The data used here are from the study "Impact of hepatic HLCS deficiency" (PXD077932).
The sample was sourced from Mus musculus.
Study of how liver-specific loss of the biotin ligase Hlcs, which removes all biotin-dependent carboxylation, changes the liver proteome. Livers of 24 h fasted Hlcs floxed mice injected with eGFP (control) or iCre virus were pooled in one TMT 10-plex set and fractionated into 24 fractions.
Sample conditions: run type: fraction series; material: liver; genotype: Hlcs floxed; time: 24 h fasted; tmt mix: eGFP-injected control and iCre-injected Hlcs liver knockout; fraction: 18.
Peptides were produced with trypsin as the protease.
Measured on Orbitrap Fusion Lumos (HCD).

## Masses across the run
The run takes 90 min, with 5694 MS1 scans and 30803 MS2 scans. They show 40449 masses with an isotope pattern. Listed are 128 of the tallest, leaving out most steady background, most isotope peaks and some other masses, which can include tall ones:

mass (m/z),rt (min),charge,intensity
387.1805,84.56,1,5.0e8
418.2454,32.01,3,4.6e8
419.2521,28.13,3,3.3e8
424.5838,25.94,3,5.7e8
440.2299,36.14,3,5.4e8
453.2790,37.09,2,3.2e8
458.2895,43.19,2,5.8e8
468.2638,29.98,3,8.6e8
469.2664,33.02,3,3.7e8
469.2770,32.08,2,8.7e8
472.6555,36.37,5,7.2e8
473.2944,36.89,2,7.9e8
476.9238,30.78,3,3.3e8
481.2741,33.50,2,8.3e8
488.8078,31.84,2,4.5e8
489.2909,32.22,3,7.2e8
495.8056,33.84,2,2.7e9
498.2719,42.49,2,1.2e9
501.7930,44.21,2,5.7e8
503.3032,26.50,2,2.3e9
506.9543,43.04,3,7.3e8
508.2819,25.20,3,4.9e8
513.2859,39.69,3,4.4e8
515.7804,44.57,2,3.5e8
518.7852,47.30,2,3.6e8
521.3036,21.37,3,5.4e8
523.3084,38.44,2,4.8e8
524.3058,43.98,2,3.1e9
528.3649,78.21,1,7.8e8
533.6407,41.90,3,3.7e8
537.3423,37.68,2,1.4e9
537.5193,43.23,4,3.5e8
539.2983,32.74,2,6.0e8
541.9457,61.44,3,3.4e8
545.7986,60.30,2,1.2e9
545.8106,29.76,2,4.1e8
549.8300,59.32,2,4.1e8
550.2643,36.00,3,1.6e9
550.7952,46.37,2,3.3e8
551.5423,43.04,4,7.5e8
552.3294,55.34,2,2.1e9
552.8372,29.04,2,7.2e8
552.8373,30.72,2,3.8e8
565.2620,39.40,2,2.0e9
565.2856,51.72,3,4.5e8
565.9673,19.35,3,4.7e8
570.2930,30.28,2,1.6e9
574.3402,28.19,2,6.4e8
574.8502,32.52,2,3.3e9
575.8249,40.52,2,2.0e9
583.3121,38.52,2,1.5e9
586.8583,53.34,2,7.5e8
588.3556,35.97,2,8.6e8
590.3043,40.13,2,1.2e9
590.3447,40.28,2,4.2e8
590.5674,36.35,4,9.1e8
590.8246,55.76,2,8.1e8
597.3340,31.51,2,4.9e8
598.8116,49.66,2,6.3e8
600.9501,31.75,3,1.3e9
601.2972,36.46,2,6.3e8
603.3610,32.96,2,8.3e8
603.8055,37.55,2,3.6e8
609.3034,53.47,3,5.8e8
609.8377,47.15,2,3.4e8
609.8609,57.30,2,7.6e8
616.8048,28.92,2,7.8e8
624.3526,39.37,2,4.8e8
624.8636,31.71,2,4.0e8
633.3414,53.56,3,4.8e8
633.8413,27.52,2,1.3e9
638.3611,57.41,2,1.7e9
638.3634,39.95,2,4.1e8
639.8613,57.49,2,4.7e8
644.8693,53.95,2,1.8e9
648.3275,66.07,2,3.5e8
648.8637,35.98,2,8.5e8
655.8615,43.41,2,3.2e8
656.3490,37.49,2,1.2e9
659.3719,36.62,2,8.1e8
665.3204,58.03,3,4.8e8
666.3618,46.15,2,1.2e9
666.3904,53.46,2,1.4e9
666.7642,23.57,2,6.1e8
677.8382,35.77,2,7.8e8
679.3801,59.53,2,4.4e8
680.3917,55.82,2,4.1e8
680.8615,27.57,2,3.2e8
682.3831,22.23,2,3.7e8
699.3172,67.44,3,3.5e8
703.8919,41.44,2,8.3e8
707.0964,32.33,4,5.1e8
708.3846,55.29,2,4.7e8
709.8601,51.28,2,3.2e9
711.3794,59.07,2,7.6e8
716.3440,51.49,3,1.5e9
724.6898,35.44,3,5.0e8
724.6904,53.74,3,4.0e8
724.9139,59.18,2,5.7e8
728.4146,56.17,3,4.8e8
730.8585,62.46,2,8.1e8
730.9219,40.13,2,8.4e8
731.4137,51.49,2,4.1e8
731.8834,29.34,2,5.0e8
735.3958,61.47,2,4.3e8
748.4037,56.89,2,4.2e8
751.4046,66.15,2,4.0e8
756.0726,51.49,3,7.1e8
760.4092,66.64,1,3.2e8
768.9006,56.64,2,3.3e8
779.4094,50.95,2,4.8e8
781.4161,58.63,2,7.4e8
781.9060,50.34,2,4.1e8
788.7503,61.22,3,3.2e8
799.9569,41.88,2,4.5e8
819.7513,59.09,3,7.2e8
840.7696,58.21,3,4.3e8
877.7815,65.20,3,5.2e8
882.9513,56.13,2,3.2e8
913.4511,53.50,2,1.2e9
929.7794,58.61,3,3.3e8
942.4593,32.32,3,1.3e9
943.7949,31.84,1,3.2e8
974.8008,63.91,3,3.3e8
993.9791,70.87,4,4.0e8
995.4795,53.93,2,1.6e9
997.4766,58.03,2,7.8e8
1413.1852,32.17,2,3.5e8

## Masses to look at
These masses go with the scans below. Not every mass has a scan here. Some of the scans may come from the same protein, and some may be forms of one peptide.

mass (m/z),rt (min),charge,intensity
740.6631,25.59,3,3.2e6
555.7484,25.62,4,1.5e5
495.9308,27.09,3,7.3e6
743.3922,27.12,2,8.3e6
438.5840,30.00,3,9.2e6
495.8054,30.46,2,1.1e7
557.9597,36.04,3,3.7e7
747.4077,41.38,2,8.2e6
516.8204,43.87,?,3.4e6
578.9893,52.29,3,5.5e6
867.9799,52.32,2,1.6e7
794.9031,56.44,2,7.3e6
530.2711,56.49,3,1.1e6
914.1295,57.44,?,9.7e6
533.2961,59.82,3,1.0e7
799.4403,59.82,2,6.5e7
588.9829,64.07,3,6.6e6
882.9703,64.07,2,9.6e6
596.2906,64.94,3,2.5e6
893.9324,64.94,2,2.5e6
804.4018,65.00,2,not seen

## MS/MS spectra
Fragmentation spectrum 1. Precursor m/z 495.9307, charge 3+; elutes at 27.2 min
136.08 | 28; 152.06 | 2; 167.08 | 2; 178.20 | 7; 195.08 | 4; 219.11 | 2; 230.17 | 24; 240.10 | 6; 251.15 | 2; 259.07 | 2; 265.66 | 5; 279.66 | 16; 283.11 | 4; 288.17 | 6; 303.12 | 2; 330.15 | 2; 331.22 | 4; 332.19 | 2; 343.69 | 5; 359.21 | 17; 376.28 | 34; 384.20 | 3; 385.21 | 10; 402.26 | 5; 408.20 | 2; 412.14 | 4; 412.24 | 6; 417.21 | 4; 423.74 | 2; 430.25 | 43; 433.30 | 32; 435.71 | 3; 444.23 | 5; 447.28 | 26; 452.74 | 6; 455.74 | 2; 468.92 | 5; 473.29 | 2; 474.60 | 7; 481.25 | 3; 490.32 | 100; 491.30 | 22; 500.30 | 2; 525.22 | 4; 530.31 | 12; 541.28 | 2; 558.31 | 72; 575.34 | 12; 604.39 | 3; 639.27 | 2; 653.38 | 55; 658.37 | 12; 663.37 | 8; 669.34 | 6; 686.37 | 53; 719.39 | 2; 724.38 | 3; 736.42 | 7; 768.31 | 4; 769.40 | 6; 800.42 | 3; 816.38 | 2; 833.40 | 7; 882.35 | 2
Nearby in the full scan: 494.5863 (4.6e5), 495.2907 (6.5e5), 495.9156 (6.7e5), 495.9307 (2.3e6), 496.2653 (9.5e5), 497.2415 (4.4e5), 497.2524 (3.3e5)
First choice: [TMT6plex]-EAQQM[Oxidation]YGGK[TMT6plex] (99%)
Protein: Prostaglandin E synthase 2 (Ptges2, Q8BWM0)
Explained peaks: 490.32 (y(3)); 558.31 (b(3)); 653.38 (y(4)); 686.37 (b(4)); 430.25 (b(2)); 376.28 (y(1)); 433.30 (y(2)); 136.08 (immonium Y); 230.17 (tag ion); 359.21 (b(1)); 530.31 (a(3)); 658.37 (a(4)); 833.40 (b(5)); 474.60 (precursor-CH4SO³⁺); 736.42 (y(5)-CH4SO); 669.34 (b(4)-NH3); 412.24 (b(2)-H2O); 769.40 (b(5)-CH4SO); 402.26 (a(2)); 331.22 (a(1)); 800.42 (y(5)); 541.28 (b(3)-NH3); 816.38 (b(5)-NH3); 473.29 (y(3)-NH3)

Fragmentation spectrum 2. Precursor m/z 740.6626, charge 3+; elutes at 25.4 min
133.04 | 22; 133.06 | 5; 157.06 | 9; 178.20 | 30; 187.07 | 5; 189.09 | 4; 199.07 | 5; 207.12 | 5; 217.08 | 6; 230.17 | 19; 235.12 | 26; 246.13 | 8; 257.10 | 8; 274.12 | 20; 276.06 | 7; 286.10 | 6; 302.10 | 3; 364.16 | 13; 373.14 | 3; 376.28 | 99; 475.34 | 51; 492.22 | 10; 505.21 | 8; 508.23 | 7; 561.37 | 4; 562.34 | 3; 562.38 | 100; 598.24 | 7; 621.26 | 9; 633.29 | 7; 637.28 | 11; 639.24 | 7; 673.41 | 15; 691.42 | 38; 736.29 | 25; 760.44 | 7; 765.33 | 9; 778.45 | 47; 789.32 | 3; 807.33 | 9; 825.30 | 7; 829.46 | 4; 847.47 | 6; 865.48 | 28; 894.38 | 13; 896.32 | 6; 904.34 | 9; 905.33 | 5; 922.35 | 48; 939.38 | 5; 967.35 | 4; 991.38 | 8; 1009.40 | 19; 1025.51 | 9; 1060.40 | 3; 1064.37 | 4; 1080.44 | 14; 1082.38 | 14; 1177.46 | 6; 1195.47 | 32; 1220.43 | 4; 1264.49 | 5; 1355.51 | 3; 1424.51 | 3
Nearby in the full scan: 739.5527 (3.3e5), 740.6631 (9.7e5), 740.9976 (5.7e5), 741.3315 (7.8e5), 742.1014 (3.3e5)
First choice: LC[Carbamidomethyl]PHEQEDADC[Carbamidomethyl]SSESVK[TMT6plex] (99%)
Protein: Macrophage scavenger receptor types I and II (Msr1, P30204)
Explained peaks: 562.38 (y(3)); 376.28 (y(1)); 475.34 (y(2)); 778.45 (y(5)); 691.42 (y(4)); 1195.47 (b(10)); 865.48 (y(6)); 235.12 (internal PH); 736.29 (internal PHEQED); 133.04 (immonium C(cam)); 274.12 (b(2)); 230.17 (tag ion); 1009.40 (b(8)); 673.41 (y(4)-H2O); 1080.44 (b(9)); 894.38 (b(7)); 364.16 (internal PHE); 637.28 (b(5)); 492.22 (internal PHEQ); 765.33 (b(6)); 1025.51 (y(7)); 621.26 (internal PHEQE); 246.13 (a(2)); 505.21 (b(8)²⁺); 760.44 (y(5)-H2O); 508.23 (b(4)); 598.24 (b(10)²⁺); 276.06 (internal DC[Carbamidomethyl]); 217.08 (internal SE); 847.47 (y(6)-H2O); 1177.46 (b(10)-H2O); 207.12 (internal PH-CO); 199.07 (internal SE-H2O); 187.07 (internal DA); 189.09 (internal SE-CO); 1424.51 (b(12)-H2O); 373.14 (internal QED); 302.10 (internal DAD); 1355.51 (b(11))

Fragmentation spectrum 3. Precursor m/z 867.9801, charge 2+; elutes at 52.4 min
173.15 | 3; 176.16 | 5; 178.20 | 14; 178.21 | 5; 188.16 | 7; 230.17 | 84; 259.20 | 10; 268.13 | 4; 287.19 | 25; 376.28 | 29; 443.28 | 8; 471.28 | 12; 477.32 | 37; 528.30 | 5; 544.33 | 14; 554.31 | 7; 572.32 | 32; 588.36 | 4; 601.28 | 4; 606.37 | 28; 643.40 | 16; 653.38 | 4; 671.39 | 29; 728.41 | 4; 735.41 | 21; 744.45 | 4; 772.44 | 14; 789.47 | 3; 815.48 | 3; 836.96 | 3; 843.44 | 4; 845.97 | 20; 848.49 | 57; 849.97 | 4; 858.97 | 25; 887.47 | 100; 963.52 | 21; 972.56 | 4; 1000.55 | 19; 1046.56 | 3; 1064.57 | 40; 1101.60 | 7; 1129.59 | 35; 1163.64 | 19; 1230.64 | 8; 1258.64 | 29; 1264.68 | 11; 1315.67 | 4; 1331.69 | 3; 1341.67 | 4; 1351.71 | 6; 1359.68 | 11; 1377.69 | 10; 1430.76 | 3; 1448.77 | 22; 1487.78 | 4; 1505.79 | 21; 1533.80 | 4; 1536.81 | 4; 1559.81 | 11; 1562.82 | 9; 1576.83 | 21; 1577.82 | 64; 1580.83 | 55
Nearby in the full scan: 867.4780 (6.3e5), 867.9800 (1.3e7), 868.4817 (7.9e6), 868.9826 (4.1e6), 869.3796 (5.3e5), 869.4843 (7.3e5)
First choice: [TMT6plex]-GPSTVTDLEETK[TMT6plex] (99%)
Protein: AP-2 complex subunit alpha-2 (Ap2a2, P17427)
Explained peaks: 887.47 (b(7)); 230.17 (tag ion); 848.49 (y(5)); 1064.57 (y(7)); 477.32 (y(2)); 1129.59 (b(9)); 572.32 (b(4)); 1258.64 (b(10)); 671.39 (b(5)); 376.28 (y(1)); 606.37 (y(3)); 287.19 (b(1)); 858.97 (precursor-H2O²⁺); 1448.77 (y(11)); 735.41 (y(4)); 963.52 (y(6)); 1000.55 (b(8)); 1163.64 (y(8)); 643.40 (a(5)); 544.33 (a(4)); 772.44 (b(6)); 471.28 (b(3)); 1264.68 (y(9)); 1359.68 (b(11)); 259.20 (a(1)); 1230.64 (a(10)); 443.28 (a(3)); 1101.60 (a(9)); 554.31 (b(4)-H2O); 1351.71 (y(10)); 588.36 (y(3)-H2O); 653.38 (b(5)-H2O); 601.28 (internal PSTVTD); 972.56 (a(8)); 744.45 (a(6)); 1341.67 (b(11)-H2O); 1331.69 (a(11)); 1046.56 (y(7)-H2O); 1430.76 (y(11)-H2O)

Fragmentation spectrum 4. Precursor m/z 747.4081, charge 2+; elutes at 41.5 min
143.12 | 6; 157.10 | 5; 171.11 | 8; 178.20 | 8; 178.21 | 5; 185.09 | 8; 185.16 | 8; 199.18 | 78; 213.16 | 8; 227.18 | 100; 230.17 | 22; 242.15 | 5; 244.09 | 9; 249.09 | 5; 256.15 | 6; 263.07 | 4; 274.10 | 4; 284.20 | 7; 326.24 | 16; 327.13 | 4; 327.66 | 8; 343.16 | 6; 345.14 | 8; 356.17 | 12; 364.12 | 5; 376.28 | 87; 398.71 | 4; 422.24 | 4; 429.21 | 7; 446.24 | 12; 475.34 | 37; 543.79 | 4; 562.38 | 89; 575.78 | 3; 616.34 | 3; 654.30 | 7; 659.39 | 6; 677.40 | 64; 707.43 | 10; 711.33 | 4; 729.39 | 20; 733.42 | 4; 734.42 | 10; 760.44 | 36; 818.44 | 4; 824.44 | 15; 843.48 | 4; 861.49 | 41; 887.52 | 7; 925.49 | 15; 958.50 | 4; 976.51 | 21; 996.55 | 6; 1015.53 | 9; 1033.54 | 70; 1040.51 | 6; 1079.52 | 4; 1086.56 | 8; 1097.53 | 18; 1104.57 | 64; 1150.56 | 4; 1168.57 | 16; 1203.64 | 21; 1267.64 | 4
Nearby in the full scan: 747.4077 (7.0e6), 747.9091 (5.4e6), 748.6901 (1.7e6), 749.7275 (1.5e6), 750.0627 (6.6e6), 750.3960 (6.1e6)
First choice: ILVAGDTM[Oxidation]DSVK[TMT6plex] (99%)
Protein: AP-2 complex subunit alpha-2 (Ap2a2, P17427)
Explained peaks: 227.18 (b(2)); 562.38 (y(3)); 376.28 (y(1)); 199.18 (a(2)); 1033.54 (y(8)-CH4SO); 1104.57 (y(9)-CH4SO); 677.40 (y(4)); 861.49 (y(6)-CH4SO); 475.34 (y(2)); 760.44 (y(5)-CH4SO); 230.17 (tag ion); 976.51 (y(7)-CH4SO); 1203.64 (y(10)-CH4SO); 1097.53 (y(8)); 1168.57 (y(9)); 326.24 (b(3)); 824.44 (y(5)); 925.49 (y(6)); 244.09 (internal AGD); 171.11 (internal VA); 213.16 (internal LV); 185.16 (internal LV-CO); 345.14 (internal AGDT); 284.20 (internal LVA); 143.12 (internal VA-CO); 1040.51 (y(7)); 343.16 (internal VAGD); 659.39 (y(4)-H2O); 249.09 (internal TM[Oxidation]); 364.12 (internal DTM[Oxidation]); 1267.64 (y(10)); 1150.56 (y(9)-H2O); 1079.52 (y(8)-H2O); 274.10 (internal GDT); 263.07 (internal M[Oxidation]D); 575.78 (y(9)-H2O²⁺)

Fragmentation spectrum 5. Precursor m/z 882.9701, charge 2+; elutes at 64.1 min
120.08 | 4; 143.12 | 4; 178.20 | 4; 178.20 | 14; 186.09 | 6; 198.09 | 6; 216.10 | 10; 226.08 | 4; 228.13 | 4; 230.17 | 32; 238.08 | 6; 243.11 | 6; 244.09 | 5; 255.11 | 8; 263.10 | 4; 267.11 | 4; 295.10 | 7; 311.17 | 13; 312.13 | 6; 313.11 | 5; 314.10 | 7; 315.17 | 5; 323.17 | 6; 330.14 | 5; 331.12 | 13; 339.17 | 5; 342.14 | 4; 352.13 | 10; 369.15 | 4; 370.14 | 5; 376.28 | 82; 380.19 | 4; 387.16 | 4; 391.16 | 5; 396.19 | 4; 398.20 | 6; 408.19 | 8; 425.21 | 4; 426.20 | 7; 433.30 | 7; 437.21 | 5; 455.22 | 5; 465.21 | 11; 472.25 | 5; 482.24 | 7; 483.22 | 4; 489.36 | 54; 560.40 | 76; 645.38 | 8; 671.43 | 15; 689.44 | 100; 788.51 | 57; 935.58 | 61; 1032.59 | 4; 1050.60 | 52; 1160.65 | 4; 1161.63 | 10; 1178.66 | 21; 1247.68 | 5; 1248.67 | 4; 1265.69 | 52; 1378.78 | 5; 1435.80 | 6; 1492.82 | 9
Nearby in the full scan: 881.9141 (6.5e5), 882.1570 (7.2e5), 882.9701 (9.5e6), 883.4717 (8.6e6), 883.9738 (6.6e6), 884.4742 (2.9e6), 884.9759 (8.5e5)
First choice: GSQGGLSQDFVEALK[TMT6plex] (99%)
Protein: Probable D-lactate dehydrogenase, mitochondrial (Ldhd, Q7TNG8)
Explained peaks: 689.44 (y(4)); 376.28 (y(1)); 560.40 (y(3)); 935.58 (y(6)); 788.51 (y(5)); 489.36 (y(2)); 1050.60 (y(7)); 1265.69 (y(9)); 230.17 (tag ion); 1178.66 (y(8)); 671.43 (y(4)-H2O); 331.12 (internal SQD); 1161.63 (y(8)-NH3); 216.10 (internal SQ); 1492.82 (y(12)); 255.11 (b(3)-H2O); 482.24 (b(6)-H2O); 312.13 (b(4)-H2O); 198.09 (internal SQ-H2O); 186.09 (internal QG); 243.11 (internal QGG); 1435.80 (y(11)); 313.11 (b(4)-NH3); 330.14 (b(4)); 370.14 (b(5)-NH3); 1378.78 (y(10)); 1247.68 (y(9)-H2O); 391.16 (internal QDF); 315.17 (internal GGLS); 244.09 (internal QD); 483.22 (b(6)-NH3); 1160.65 (y(8)-H2O); 387.16 (b(5)); 1032.59 (y(7)-H2O); 263.10 (internal DF); 369.15 (b(5)-H2O); 228.13 (internal GGL); 120.08 (immonium F); 1248.67 (y(9)-NH3)

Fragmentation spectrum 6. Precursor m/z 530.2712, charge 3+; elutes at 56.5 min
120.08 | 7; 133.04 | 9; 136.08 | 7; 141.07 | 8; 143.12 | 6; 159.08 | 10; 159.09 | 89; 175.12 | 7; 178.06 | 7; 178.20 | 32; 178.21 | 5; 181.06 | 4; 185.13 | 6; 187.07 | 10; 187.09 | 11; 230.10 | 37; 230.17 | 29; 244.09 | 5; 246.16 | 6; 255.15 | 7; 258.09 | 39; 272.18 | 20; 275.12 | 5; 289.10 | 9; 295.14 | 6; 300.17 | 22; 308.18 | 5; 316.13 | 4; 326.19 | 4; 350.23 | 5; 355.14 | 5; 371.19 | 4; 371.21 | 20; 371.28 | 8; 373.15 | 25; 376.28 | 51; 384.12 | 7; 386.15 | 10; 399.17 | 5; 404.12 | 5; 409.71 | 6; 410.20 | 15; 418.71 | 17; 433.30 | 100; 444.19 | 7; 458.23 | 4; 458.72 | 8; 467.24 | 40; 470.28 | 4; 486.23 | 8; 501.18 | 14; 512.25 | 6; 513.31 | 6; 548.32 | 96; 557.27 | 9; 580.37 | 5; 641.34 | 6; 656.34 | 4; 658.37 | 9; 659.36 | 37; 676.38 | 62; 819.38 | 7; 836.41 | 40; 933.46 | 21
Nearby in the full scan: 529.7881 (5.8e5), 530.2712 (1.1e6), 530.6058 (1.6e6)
First choice: GEWLAVPC[Carbamidomethyl]QDGK[TMT6plex] (99%)
Protein: Histidine ammonia-lyase (Hal, P35492)
Explained peaks: 433.30 (y(2)); 548.32 (y(3)); 159.09 (immonium W); 676.38 (y(4)); 376.28 (y(1)); 467.24 (y(6)²⁺); 836.41 (y(5)); 258.09 (internal PC[Carbamidomethyl]); 230.10 (internal PC[Carbamidomethyl]-CO); 659.36 (y(4)-NH3); 230.17 (tag ion); 373.15 (b(3)); 300.17 (internal WL); 933.46 (y(6)); 272.18 (internal WL-CO); 371.21 (internal WLA); 418.71 (y(5)²⁺); 410.20 (y(5)-NH3²⁺); 501.18 (internal PC[Carbamidomethyl]QD); 187.07 (b(2)); 159.08 (a(2)); 386.15 (internal PC[Carbamidomethyl]Q); 557.27 (b(5)); 289.10 (internal C[Carbamidomethyl]Q); 133.04 (immonium C(cam)); 658.37 (y(4)-H2O); 458.72 (y(6)-NH3²⁺); 486.23 (b(4)); 819.38 (y(5)-NH3); 409.71 (y(5)-H2O²⁺); 185.13 (internal LA); 404.12 (internal C[Carbamidomethyl]QD); 355.14 (b(3)-H2O); 244.09 (internal QD); 316.13 (internal EW); 470.28 (internal WLAV); 458.23 (y(6)-H2O²⁺); 656.34 (b(6))

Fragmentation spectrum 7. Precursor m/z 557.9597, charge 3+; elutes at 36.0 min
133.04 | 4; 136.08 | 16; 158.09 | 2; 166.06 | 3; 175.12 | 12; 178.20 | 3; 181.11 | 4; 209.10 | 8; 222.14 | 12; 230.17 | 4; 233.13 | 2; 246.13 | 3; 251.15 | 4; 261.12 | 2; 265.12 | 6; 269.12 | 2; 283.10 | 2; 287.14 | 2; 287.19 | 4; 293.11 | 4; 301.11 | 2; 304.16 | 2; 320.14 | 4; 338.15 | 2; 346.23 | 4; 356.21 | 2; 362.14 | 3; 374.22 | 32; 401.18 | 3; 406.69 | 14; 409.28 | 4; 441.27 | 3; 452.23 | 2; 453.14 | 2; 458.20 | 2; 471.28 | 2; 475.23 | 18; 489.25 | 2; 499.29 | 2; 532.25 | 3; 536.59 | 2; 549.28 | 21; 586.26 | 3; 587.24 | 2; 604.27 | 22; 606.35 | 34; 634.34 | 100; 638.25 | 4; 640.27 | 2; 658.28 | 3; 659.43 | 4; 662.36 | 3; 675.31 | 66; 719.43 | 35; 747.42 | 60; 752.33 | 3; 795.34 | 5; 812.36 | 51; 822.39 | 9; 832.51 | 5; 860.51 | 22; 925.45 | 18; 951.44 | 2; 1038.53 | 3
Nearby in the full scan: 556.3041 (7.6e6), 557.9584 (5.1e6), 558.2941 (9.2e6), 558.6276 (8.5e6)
First choice: [TMT6plex]-GSPYIIHAEGNER (99%)
Protein: Malonate--CoA ligase ACSF3, mitochondrial (Acsf3, Q3URE1)
Explained peaks: 634.34 (b(4)); 675.31 (y(6)); 747.42 (b(5)); 812.36 (y(7)); 719.43 (a(5)); 606.35 (a(4)); 374.22 (b(2)); 604.27 (y(5)); 860.51 (b(6)); 475.23 (y(4)); 925.45 (y(8)); 136.08 (immonium Y); 406.69 (y(7)²⁺); 175.12 (y(1)); 209.10 (internal HA); 795.34 (y(7)-NH3); 832.51 (a(6)); 346.23 (a(2)); 181.11 (internal HA-CO); 251.15 (internal IH); 287.19 (b(1)); 230.17 (tag ion); 320.14 (internal HAE-H2O); 1038.53 (y(9)); 586.26 (y(5)-H2O); 658.28 (y(6)-NH3); 401.18 (y(3)-NH3); 499.29 (b(7)²⁺); 158.09 (y(1)-NH3); 471.28 (b(3)); 261.12 (internal PY); 304.16 (y(2)); 338.15 (internal HAE); 356.21 (b(2)-H2O); 458.20 (y(4)-NH3); 287.14 (y(2)-NH3); 233.13 (internal PY-CO); 587.24 (y(5)-NH3); 283.10 (internal EGN-H2O); 301.11 (internal EGN)

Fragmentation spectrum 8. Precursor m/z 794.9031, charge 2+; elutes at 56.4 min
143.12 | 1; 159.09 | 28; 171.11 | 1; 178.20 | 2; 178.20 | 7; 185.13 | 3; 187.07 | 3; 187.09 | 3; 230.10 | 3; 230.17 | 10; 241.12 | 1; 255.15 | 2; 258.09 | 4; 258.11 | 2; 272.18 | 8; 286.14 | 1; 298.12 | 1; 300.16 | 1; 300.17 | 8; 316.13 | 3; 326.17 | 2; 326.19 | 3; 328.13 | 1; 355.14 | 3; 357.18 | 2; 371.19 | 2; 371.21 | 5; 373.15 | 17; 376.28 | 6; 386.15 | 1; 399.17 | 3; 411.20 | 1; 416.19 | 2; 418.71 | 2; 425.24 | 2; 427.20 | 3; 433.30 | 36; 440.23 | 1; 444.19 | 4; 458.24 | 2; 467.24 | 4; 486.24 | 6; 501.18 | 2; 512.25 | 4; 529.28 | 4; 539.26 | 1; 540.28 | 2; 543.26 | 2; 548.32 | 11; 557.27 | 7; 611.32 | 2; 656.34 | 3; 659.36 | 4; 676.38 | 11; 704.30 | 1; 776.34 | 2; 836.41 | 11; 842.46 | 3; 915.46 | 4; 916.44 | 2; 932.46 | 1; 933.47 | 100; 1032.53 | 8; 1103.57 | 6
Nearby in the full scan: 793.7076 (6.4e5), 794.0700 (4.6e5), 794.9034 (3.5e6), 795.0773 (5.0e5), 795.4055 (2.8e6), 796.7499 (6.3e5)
Same neutral mass as scan 6, in a different charge state and at about the same time. Shared peaks include that scan's b(6), y(1), y(2), y(3), y(4), y(5), y(6) and y(6)²⁺.
First choice: GEWLAVPC[Carbamidomethyl]QDGK[TMT6plex] (99%)
Protein: Histidine ammonia-lyase (Hal, P35492)
Explained peaks: 933.47 (y(6)); 433.30 (y(2)); 159.09 (immonium W); 373.15 (b(3)); 548.32 (y(3)); 676.38 (y(4)); 836.41 (y(5)); 230.17 (tag ion); 1032.53 (y(7)); 300.17 (internal WL); 272.18 (internal WL-CO); 557.27 (b(5)); 376.28 (y(1)); 1103.57 (y(8)); 486.24 (b(4)); 371.21 (internal WLA); 258.09 (internal PC[Carbamidomethyl]); 467.24 (y(6)²⁺); 659.36 (y(4)-NH3); 529.28 (a(5)); 915.46 (y(6)-H2O); 316.13 (internal EW); 187.07 (b(2)); 355.14 (b(3)-H2O); 230.10 (internal PC[Carbamidomethyl]-CO); 656.34 (b(6)); 185.13 (internal LA); 501.18 (internal PC[Carbamidomethyl]QD); 458.24 (a(4)); 916.44 (y(6)-NH3); 298.12 (internal EW-H2O); 386.15 (internal PC[Carbamidomethyl]Q); 539.26 (b(5)-H2O); 143.12 (internal AV-CO); 171.11 (internal AV)

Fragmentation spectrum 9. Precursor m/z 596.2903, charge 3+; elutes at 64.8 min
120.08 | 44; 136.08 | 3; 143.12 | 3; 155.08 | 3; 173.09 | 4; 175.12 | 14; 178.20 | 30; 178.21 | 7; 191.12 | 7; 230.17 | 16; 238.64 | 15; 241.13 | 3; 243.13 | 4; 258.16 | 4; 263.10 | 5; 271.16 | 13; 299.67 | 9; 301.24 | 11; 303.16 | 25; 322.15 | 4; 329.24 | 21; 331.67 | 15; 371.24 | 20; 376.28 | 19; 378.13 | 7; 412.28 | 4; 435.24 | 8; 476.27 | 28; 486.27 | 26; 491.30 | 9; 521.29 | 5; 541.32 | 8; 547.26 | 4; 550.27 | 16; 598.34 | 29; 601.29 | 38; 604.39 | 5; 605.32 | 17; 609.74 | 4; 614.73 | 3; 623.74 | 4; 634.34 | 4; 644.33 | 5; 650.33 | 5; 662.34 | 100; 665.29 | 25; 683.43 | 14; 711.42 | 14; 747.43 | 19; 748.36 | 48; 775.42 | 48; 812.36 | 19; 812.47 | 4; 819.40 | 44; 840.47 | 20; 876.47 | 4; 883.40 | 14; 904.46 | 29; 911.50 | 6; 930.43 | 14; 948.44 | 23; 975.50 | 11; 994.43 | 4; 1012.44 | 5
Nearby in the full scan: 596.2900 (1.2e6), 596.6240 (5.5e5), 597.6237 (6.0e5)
First choice: [TMT6plex]-VM[Oxidation]EGLEAFDDLM[Oxidation]R (99%)
Protein: Prostaglandin E synthase 2 (Ptges2, Q8BWM0)
Explained peaks: 662.34 (b(4)); 775.42 (b(5)); 748.36 (y(6)-CH4SO); 819.40 (y(7)-CH4SO); 120.08 (immonium F); 601.29 (y(5)-CH4SO); 598.34 (b(4)-CH4SO); 904.46 (b(6)); 476.27 (b(2)); 486.27 (y(4)-CH4SO); 665.29 (y(5)); 948.44 (y(8)-CH4SO); 329.24 (b(1)); 371.24 (y(3)-CH4SO); 840.47 (b(6)-CH4SO); 747.43 (a(5)); 812.36 (y(6)); 605.32 (b(3)); 550.27 (y(4)); 230.17 (tag ion); 711.42 (b(5)-CH4SO); 175.12 (y(1)); 883.40 (y(7)); 975.50 (b(7)); 301.24 (a(1)); 435.24 (y(3)); 541.32 (b(3)-CH4SO); 378.13 (internal FDD); 911.50 (b(7)-CH4SO); 263.10 (internal FD); 644.33 (b(4)-H2O); 1012.44 (y(8)); 243.13 (internal LE); 876.47 (a(6)); 994.43 (y(8)-H2O); 412.28 (b(2)-CH4SO); 258.16 (y(2)-CH4SO); 634.34 (a(4)); 322.15 (y(2))

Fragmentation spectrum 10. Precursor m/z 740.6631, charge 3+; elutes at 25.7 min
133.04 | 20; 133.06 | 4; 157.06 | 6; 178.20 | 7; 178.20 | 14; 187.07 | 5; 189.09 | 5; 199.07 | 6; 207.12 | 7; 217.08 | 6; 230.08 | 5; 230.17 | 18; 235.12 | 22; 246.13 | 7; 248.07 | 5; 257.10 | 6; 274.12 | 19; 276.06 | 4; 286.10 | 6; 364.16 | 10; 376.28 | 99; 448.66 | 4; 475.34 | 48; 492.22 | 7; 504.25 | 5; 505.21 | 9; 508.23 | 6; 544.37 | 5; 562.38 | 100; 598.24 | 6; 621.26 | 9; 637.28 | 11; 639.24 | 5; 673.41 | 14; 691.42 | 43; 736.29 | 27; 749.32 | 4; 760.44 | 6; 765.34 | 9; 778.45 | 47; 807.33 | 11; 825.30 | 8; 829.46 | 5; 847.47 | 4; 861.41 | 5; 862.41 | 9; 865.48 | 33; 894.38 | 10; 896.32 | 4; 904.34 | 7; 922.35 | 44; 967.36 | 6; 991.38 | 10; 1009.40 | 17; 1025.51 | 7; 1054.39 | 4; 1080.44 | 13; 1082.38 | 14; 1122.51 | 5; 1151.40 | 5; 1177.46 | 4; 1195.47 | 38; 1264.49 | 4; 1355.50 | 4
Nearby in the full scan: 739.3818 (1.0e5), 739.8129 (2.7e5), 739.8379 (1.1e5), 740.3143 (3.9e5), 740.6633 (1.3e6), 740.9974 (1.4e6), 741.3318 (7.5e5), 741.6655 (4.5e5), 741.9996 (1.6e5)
The same precursor as scan 2 and at about the same time. The peaks in common include scan 2's b(11), y(1), y(2), y(3), y(4), y(5), y(6) and y(7).
First choice: LC[Carbamidomethyl]PHEQEDADC[Carbamidomethyl]SSESVK[TMT6plex] (99%)
Protein: Macrophage scavenger receptor types I and II (Msr1, P30204)
Explained peaks: 562.38 (y(3)); 376.28 (y(1)); 475.34 (y(2)); 778.45 (y(5)); 691.42 (y(4)); 1195.47 (b(10)); 865.48 (y(6)); 736.29 (internal PHEQED); 235.12 (internal PH); 133.04 (immonium C(cam)); 274.12 (b(2)); 230.17 (tag ion); 1009.40 (b(8)); 673.41 (y(4)-H2O); 1080.44 (b(9)); 637.28 (b(5)); 364.16 (internal PHE); 894.38 (b(7)); 765.34 (b(6)); 505.21 (b(8)²⁺); 621.26 (internal PHEQE); 492.22 (internal PHEQ); 246.13 (a(2)); 207.12 (internal PH-CO); 1025.51 (y(7)); 217.08 (internal SE); 760.44 (y(5)-H2O); 508.23 (b(4)); 199.07 (internal SE-H2O); 598.24 (b(10)²⁺); 187.07 (internal DA); 504.25 (y(7)-H2O²⁺); 544.37 (y(3)-H2O); 248.07 (internal C[Carbamidomethyl]S); 189.09 (internal SE-CO); 847.47 (y(6)-H2O); 1177.46 (b(10)-H2O); 276.06 (internal DC[Carbamidomethyl]); 1355.50 (b(11))

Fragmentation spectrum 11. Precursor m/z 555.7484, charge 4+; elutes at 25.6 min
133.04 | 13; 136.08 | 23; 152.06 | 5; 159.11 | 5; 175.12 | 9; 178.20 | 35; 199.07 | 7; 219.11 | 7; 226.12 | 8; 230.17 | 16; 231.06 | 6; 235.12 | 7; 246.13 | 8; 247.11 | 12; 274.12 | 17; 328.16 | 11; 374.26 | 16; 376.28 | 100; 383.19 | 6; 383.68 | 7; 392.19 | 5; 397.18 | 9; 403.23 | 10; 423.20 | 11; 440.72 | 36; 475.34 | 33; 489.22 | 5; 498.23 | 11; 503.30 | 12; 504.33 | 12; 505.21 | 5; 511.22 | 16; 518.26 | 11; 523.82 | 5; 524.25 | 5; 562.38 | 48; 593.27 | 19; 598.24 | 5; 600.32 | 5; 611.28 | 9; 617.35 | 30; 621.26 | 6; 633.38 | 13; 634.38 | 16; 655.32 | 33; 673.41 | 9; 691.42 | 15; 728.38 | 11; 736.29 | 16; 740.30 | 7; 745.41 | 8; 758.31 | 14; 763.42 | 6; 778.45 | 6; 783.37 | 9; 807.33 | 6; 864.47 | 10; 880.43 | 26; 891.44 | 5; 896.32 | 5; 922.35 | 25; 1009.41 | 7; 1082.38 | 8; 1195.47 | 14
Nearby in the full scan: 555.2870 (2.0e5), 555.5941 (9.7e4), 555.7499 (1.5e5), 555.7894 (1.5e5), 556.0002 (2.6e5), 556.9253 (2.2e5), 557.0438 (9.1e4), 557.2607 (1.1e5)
The same neutral mass as scan 2, at another charge and at about the same time. Recurring here: scan 2's b(8)²⁺, b(10), b(10)²⁺, y(1), y(2), y(3), y(4) and y(5).
First choice: LC[Carbamidomethyl]PHEQEDADC[Carbamidomethyl]SSESVK[TMT6plex] (99%)
Protein: Macrophage scavenger receptor types I and II (Msr1, P30204)
Explained peaks: 376.28 (y(1)); 562.38 (y(3)); 475.34 (y(2)); 274.12 (b(2)); 736.29 (internal PHEQED); 230.17 (tag ion); 691.42 (y(4)); 1195.47 (b(10)); 133.04 (immonium C(cam)); 673.41 (y(4)-H2O); 246.13 (a(2)); 1009.41 (b(8)); 778.45 (y(5)); 621.26 (internal PHEQE); 598.24 (b(10)²⁺); 505.21 (b(8)²⁺)

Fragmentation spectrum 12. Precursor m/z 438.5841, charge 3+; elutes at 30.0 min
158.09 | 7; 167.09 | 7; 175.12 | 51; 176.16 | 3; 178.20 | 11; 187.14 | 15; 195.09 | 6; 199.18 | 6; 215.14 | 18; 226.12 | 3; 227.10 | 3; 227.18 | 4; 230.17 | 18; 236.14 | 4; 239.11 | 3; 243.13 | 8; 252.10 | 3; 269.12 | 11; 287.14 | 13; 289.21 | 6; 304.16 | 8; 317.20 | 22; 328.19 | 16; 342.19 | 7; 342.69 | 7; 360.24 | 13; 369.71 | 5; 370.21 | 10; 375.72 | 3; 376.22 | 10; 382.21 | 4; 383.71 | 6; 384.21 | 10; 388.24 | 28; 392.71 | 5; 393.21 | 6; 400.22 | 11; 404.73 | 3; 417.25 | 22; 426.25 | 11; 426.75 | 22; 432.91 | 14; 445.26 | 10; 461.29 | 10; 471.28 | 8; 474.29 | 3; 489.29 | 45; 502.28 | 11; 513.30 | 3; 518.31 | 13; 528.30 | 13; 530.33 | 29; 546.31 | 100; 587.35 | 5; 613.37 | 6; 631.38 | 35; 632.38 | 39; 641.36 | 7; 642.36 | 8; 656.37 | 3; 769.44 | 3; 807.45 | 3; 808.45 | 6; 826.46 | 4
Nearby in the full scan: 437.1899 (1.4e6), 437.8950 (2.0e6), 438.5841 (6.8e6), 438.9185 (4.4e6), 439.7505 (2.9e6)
First choice: [TMT6plex]-SATGHTLLER (99%)
Protein: Malonate--CoA ligase ACSF3, mitochondrial (Acsf3, Q3URE1)
Explained peaks: 546.31 (b(4)); 175.12 (y(1)); 489.29 (b(3)); 631.38 (y(5)); 530.33 (y(4)); 388.24 (b(2)); 417.25 (y(3)); 317.20 (b(1)); 230.17 (tag ion); 215.14 (internal TL); 187.14 (internal TL-CO); 287.14 (y(2)-NH3); 360.24 (a(2)); 528.30 (b(4)-H2O); 518.31 (a(4)); 400.22 (y(3)-NH3); 461.29 (a(3)); 304.16 (y(2)); 243.13 (internal LE); 471.28 (b(3)-H2O); 158.09 (y(1)-NH3); 167.09 (internal GH-CO); 342.19 (b(5)²⁺); 195.09 (internal GH); 383.71 (b(6)-H2O²⁺); 199.18 (internal LL-CO); 613.37 (y(5)-H2O); 289.21 (a(1)); 392.71 (b(6)²⁺); 227.18 (internal LL); 239.11 (internal HT); 513.30 (y(4)-NH3); 807.45 (y(7)-H2O); 375.72 (y(6)-H2O²⁺)

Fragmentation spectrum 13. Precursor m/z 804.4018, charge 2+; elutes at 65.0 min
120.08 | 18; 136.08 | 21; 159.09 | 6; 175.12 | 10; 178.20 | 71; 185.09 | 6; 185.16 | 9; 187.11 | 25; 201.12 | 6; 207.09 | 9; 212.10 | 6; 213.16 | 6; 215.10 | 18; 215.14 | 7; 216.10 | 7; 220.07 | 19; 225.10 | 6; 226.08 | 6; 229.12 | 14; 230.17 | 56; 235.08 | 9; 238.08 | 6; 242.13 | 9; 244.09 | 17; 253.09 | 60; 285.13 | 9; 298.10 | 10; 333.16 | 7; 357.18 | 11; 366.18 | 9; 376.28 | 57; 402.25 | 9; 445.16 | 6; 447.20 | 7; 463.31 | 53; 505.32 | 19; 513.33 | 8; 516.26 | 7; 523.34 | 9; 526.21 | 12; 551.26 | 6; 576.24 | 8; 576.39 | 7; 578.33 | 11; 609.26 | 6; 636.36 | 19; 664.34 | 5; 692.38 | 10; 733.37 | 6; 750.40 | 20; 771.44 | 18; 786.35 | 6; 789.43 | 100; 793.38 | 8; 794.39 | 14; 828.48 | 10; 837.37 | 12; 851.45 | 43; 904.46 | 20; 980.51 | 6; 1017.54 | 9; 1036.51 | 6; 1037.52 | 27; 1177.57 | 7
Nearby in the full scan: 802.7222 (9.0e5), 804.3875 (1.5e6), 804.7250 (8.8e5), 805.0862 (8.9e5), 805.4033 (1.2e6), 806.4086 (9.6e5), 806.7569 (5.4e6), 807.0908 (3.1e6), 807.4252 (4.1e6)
First choice: DVLDQWTNMEK[TMT6plex] (99%)
Protein: Acyl-coenzyme A synthetase ACSM3, mitochondrial (Acsm3, Q3UNX5)
Explained peaks: 376.28 (y(1)); 230.17 (tag ion); 851.45 (y(5)); 1037.52 (y(6)); 187.11 (a(2)); 750.40 (y(4)); 505.32 (y(2)); 636.36 (y(3)); 215.10 (b(2)); 357.18 (internal LDQ); 159.09 (immonium W); 733.37 (y(4)-NH3)

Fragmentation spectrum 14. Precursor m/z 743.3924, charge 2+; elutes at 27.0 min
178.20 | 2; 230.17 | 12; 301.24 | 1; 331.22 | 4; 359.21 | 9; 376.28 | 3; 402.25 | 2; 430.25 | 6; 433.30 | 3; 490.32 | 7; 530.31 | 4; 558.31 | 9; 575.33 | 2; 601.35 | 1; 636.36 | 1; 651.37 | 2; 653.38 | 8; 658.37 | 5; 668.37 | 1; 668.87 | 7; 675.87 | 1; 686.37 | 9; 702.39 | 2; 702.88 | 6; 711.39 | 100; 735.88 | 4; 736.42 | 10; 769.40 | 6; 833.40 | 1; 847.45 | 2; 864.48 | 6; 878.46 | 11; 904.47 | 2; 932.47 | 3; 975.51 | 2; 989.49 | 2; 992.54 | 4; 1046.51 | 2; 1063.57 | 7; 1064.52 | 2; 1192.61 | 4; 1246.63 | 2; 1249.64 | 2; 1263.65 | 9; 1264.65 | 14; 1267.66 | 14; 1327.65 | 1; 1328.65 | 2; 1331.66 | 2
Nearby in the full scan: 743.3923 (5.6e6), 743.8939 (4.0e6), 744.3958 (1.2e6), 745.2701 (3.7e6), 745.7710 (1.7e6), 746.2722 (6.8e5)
Same neutral mass as scan 1, at another charge and at about the same time. Shared peaks include scan 1's b(2), b(3), b(4), b(5), y(1), y(2), y(3) and y(4).
First choice: [TMT6plex]-EAQQM[Oxidation]YGGK[TMT6plex] (99%)
Protein: Prostaglandin E synthase 2 (Ptges2, Q8BWM0)
Explained peaks: 711.39 (precursor-CH4SO²⁺); 230.17 (tag ion); 736.42 (y(5)-CH4SO); 558.31 (b(3)); 686.37 (b(4)); 359.21 (b(1)); 653.38 (y(4)); 490.32 (y(3)); 1063.57 (y(8)-CH4SO); 430.25 (b(2)); 769.40 (b(5)-CH4SO); 864.48 (y(6)-CH4SO); 658.37 (a(4)); 331.22 (a(1)); 992.54 (y(7)-CH4SO); 530.31 (a(3)); 433.30 (y(2)); 376.28 (y(1)); 932.47 (b(6)-CH4SO); 989.49 (b(7)-CH4SO); 402.25 (a(2)); 1046.51 (b(8)-CH4SO); 636.36 (y(4)-NH3); 833.40 (b(5))

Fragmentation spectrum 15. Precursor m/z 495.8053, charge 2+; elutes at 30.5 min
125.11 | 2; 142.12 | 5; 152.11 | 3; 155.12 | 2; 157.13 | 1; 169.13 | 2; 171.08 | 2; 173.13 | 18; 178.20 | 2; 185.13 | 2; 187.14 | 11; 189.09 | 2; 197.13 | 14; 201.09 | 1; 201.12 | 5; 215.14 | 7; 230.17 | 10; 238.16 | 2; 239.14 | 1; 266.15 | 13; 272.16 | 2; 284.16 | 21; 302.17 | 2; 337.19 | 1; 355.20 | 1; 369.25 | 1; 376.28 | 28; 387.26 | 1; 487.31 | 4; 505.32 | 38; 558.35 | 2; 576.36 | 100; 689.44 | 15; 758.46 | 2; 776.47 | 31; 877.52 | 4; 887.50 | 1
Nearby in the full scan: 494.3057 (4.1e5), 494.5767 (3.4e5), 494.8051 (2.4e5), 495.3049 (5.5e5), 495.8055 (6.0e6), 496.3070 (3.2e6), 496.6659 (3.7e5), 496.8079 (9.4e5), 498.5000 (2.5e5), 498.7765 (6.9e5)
First choice: LTSIAEK[TMT6plex] (98%)
Protein: Histidine ammonia-lyase (Hal, P35492) (or a close relative)
Explained peaks: 576.36 (y(3)); 505.32 (y(2)); 776.47 (y(5)); 376.28 (y(1)); 284.16 (b(3)-H2O); 173.13 (internal SI-CO); 689.44 (y(4)); 197.13 (b(2)-H2O); 187.14 (a(2)); 230.17 (tag ion); 215.14 (b(2)); 201.12 (internal SI); 877.52 (y(6)); 487.31 (y(2)-H2O); 558.35 (y(3)-H2O); 171.08 (internal TS-H2O); 302.17 (b(3)); 758.46 (y(5)-H2O); 189.09 (internal TS); 272.16 (internal SIA); 185.13 (internal IA); 201.09 (internal AE); 157.13 (internal IA-CO)

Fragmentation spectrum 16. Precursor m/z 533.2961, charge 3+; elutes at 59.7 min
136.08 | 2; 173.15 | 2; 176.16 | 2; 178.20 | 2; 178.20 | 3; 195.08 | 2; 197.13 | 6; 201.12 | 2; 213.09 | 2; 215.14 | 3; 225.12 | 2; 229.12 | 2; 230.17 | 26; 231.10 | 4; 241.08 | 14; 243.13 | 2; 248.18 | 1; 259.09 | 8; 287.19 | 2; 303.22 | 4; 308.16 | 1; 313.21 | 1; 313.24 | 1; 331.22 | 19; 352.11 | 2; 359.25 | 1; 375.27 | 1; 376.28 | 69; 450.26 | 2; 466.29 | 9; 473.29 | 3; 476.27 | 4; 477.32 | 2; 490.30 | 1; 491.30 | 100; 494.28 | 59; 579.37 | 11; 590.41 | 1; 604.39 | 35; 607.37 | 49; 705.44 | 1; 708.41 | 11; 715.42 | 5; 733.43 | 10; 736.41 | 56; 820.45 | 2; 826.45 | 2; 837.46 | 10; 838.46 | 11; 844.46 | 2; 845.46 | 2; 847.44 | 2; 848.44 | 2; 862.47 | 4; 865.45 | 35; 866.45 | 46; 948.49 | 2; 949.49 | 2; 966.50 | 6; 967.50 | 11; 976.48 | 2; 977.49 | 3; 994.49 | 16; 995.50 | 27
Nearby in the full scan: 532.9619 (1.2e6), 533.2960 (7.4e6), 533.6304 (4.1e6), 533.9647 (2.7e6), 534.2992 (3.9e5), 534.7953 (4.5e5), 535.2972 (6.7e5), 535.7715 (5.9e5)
First choice: [TMT6plex]-TYLEEELDK[TMT6plex] (99%)
Protein: Kynureninase (Kynu, Q9CXF0)
Explained peaks: 491.30 (y(2)); 376.28 (y(1)); 494.28 (b(2)); 736.41 (b(4)); 607.37 (b(3)); 865.45 (b(5)); 604.39 (y(3)); 230.17 (tag ion); 331.22 (b(1)); 994.49 (b(6)); 241.08 (internal EE-H2O); 579.37 (a(3)); 708.41 (a(4)); 733.43 (y(4)); 837.46 (a(5)); 466.29 (a(2)); 259.09 (internal EE); 966.50 (a(6)); 715.42 (y(4)-H2O); 231.10 (internal EE-CO); 476.27 (b(2)-H2O); 862.47 (y(5)); 303.22 (a(1)); 473.29 (y(2)-H2O); 215.14 (internal LE-CO); 136.08 (immonium Y); 848.44 (b(5)-H2O+i); 225.12 (internal LE-H2O); 847.44 (b(5)-H2O); 229.12 (internal LD); 844.46 (y(5)-H2O); 201.12 (internal LD-CO); 243.13 (internal LE); 976.48 (b(6)-H2O); 359.25 (y(1)-NH3)

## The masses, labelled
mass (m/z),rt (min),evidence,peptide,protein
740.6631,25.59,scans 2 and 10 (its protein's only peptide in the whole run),LC[Carbamidomethyl]PHEQEDADC[Carbamidomethyl]SSESVK[TMT6plex],Msr1 (rests on one peptide)
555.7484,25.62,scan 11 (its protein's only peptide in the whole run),LC[Carbamidomethyl]PHEQEDADC[Carbamidomethyl]SSESVK[TMT6plex],Msr1 (rests on one peptide)
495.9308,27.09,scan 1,[TMT6plex]-EAQQM[Oxidation]YGGK[TMT6plex],Ptges2
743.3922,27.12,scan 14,[TMT6plex]-EAQQM[Oxidation]YGGK[TMT6plex],Ptges2
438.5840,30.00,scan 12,[TMT6plex]-SATGHTLLER,Acsf3
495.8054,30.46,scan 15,LTSIAEK[TMT6plex],Hal (or a close relative)
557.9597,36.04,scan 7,[TMT6plex]-GSPYIIHAEGNER,Acsf3
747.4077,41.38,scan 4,ILVAGDTM[Oxidation]DSVK[TMT6plex],Ap2a2
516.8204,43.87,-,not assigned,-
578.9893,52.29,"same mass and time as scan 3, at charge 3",[TMT6plex]-GPSTVTDLEETK[TMT6plex],Ap2a2
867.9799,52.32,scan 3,[TMT6plex]-GPSTVTDLEETK[TMT6plex],Ap2a2
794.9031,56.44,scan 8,GEWLAVPC[Carbamidomethyl]QDGK[TMT6plex],Hal
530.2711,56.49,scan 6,GEWLAVPC[Carbamidomethyl]QDGK[TMT6plex],Hal
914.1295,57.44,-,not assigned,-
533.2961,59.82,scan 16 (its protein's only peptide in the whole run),[TMT6plex]-TYLEEELDK[TMT6plex],Kynu (rests on one peptide)
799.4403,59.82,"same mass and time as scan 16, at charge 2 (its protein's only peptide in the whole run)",[TMT6plex]-TYLEEELDK[TMT6plex],Kynu (rests on one peptide)
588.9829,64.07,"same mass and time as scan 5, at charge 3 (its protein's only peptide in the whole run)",GSQGGLSQDFVEALK[TMT6plex],Ldhd (rests on one peptide)
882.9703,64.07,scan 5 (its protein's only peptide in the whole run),GSQGGLSQDFVEALK[TMT6plex],Ldhd (rests on one peptide)
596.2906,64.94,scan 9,[TMT6plex]-VM[Oxidation]EGLEAFDDLM[Oxidation]R,Ptges2
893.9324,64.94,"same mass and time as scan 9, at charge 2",[TMT6plex]-VM[Oxidation]EGLEAFDDLM[Oxidation]R,Ptges2
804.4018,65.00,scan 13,DVLDQWTNMEK[TMT6plex],Acsm3

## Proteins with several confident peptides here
- Scans 1, 9 and 14: 2 peptides of Prostaglandin E synthase 2 (Ptges2, Q8BWM0). These scans cover residues 216-224 and 342-354 of its 384 residues.
- Scans 3 and 4: 2 peptides of AP-2 complex subunit alpha-2 (Ap2a2, P17427). These scans cover residues 154-165 and 620-631 of its 938 residues.
- Scans 6, 8 and 15: 2 peptides of Histidine ammonia-lyase (Hal, P35492). These scans cover residues 10-21 and 138-144 of its 657 residues. 1 of the peptides could also come from a close relative.
- Scans 7 and 12: 2 peptides of Malonate--CoA ligase ACSF3, mitochondrial (Acsf3, Q3URE1). These scans cover residues 345-354 and 396-408 of its 583 residues.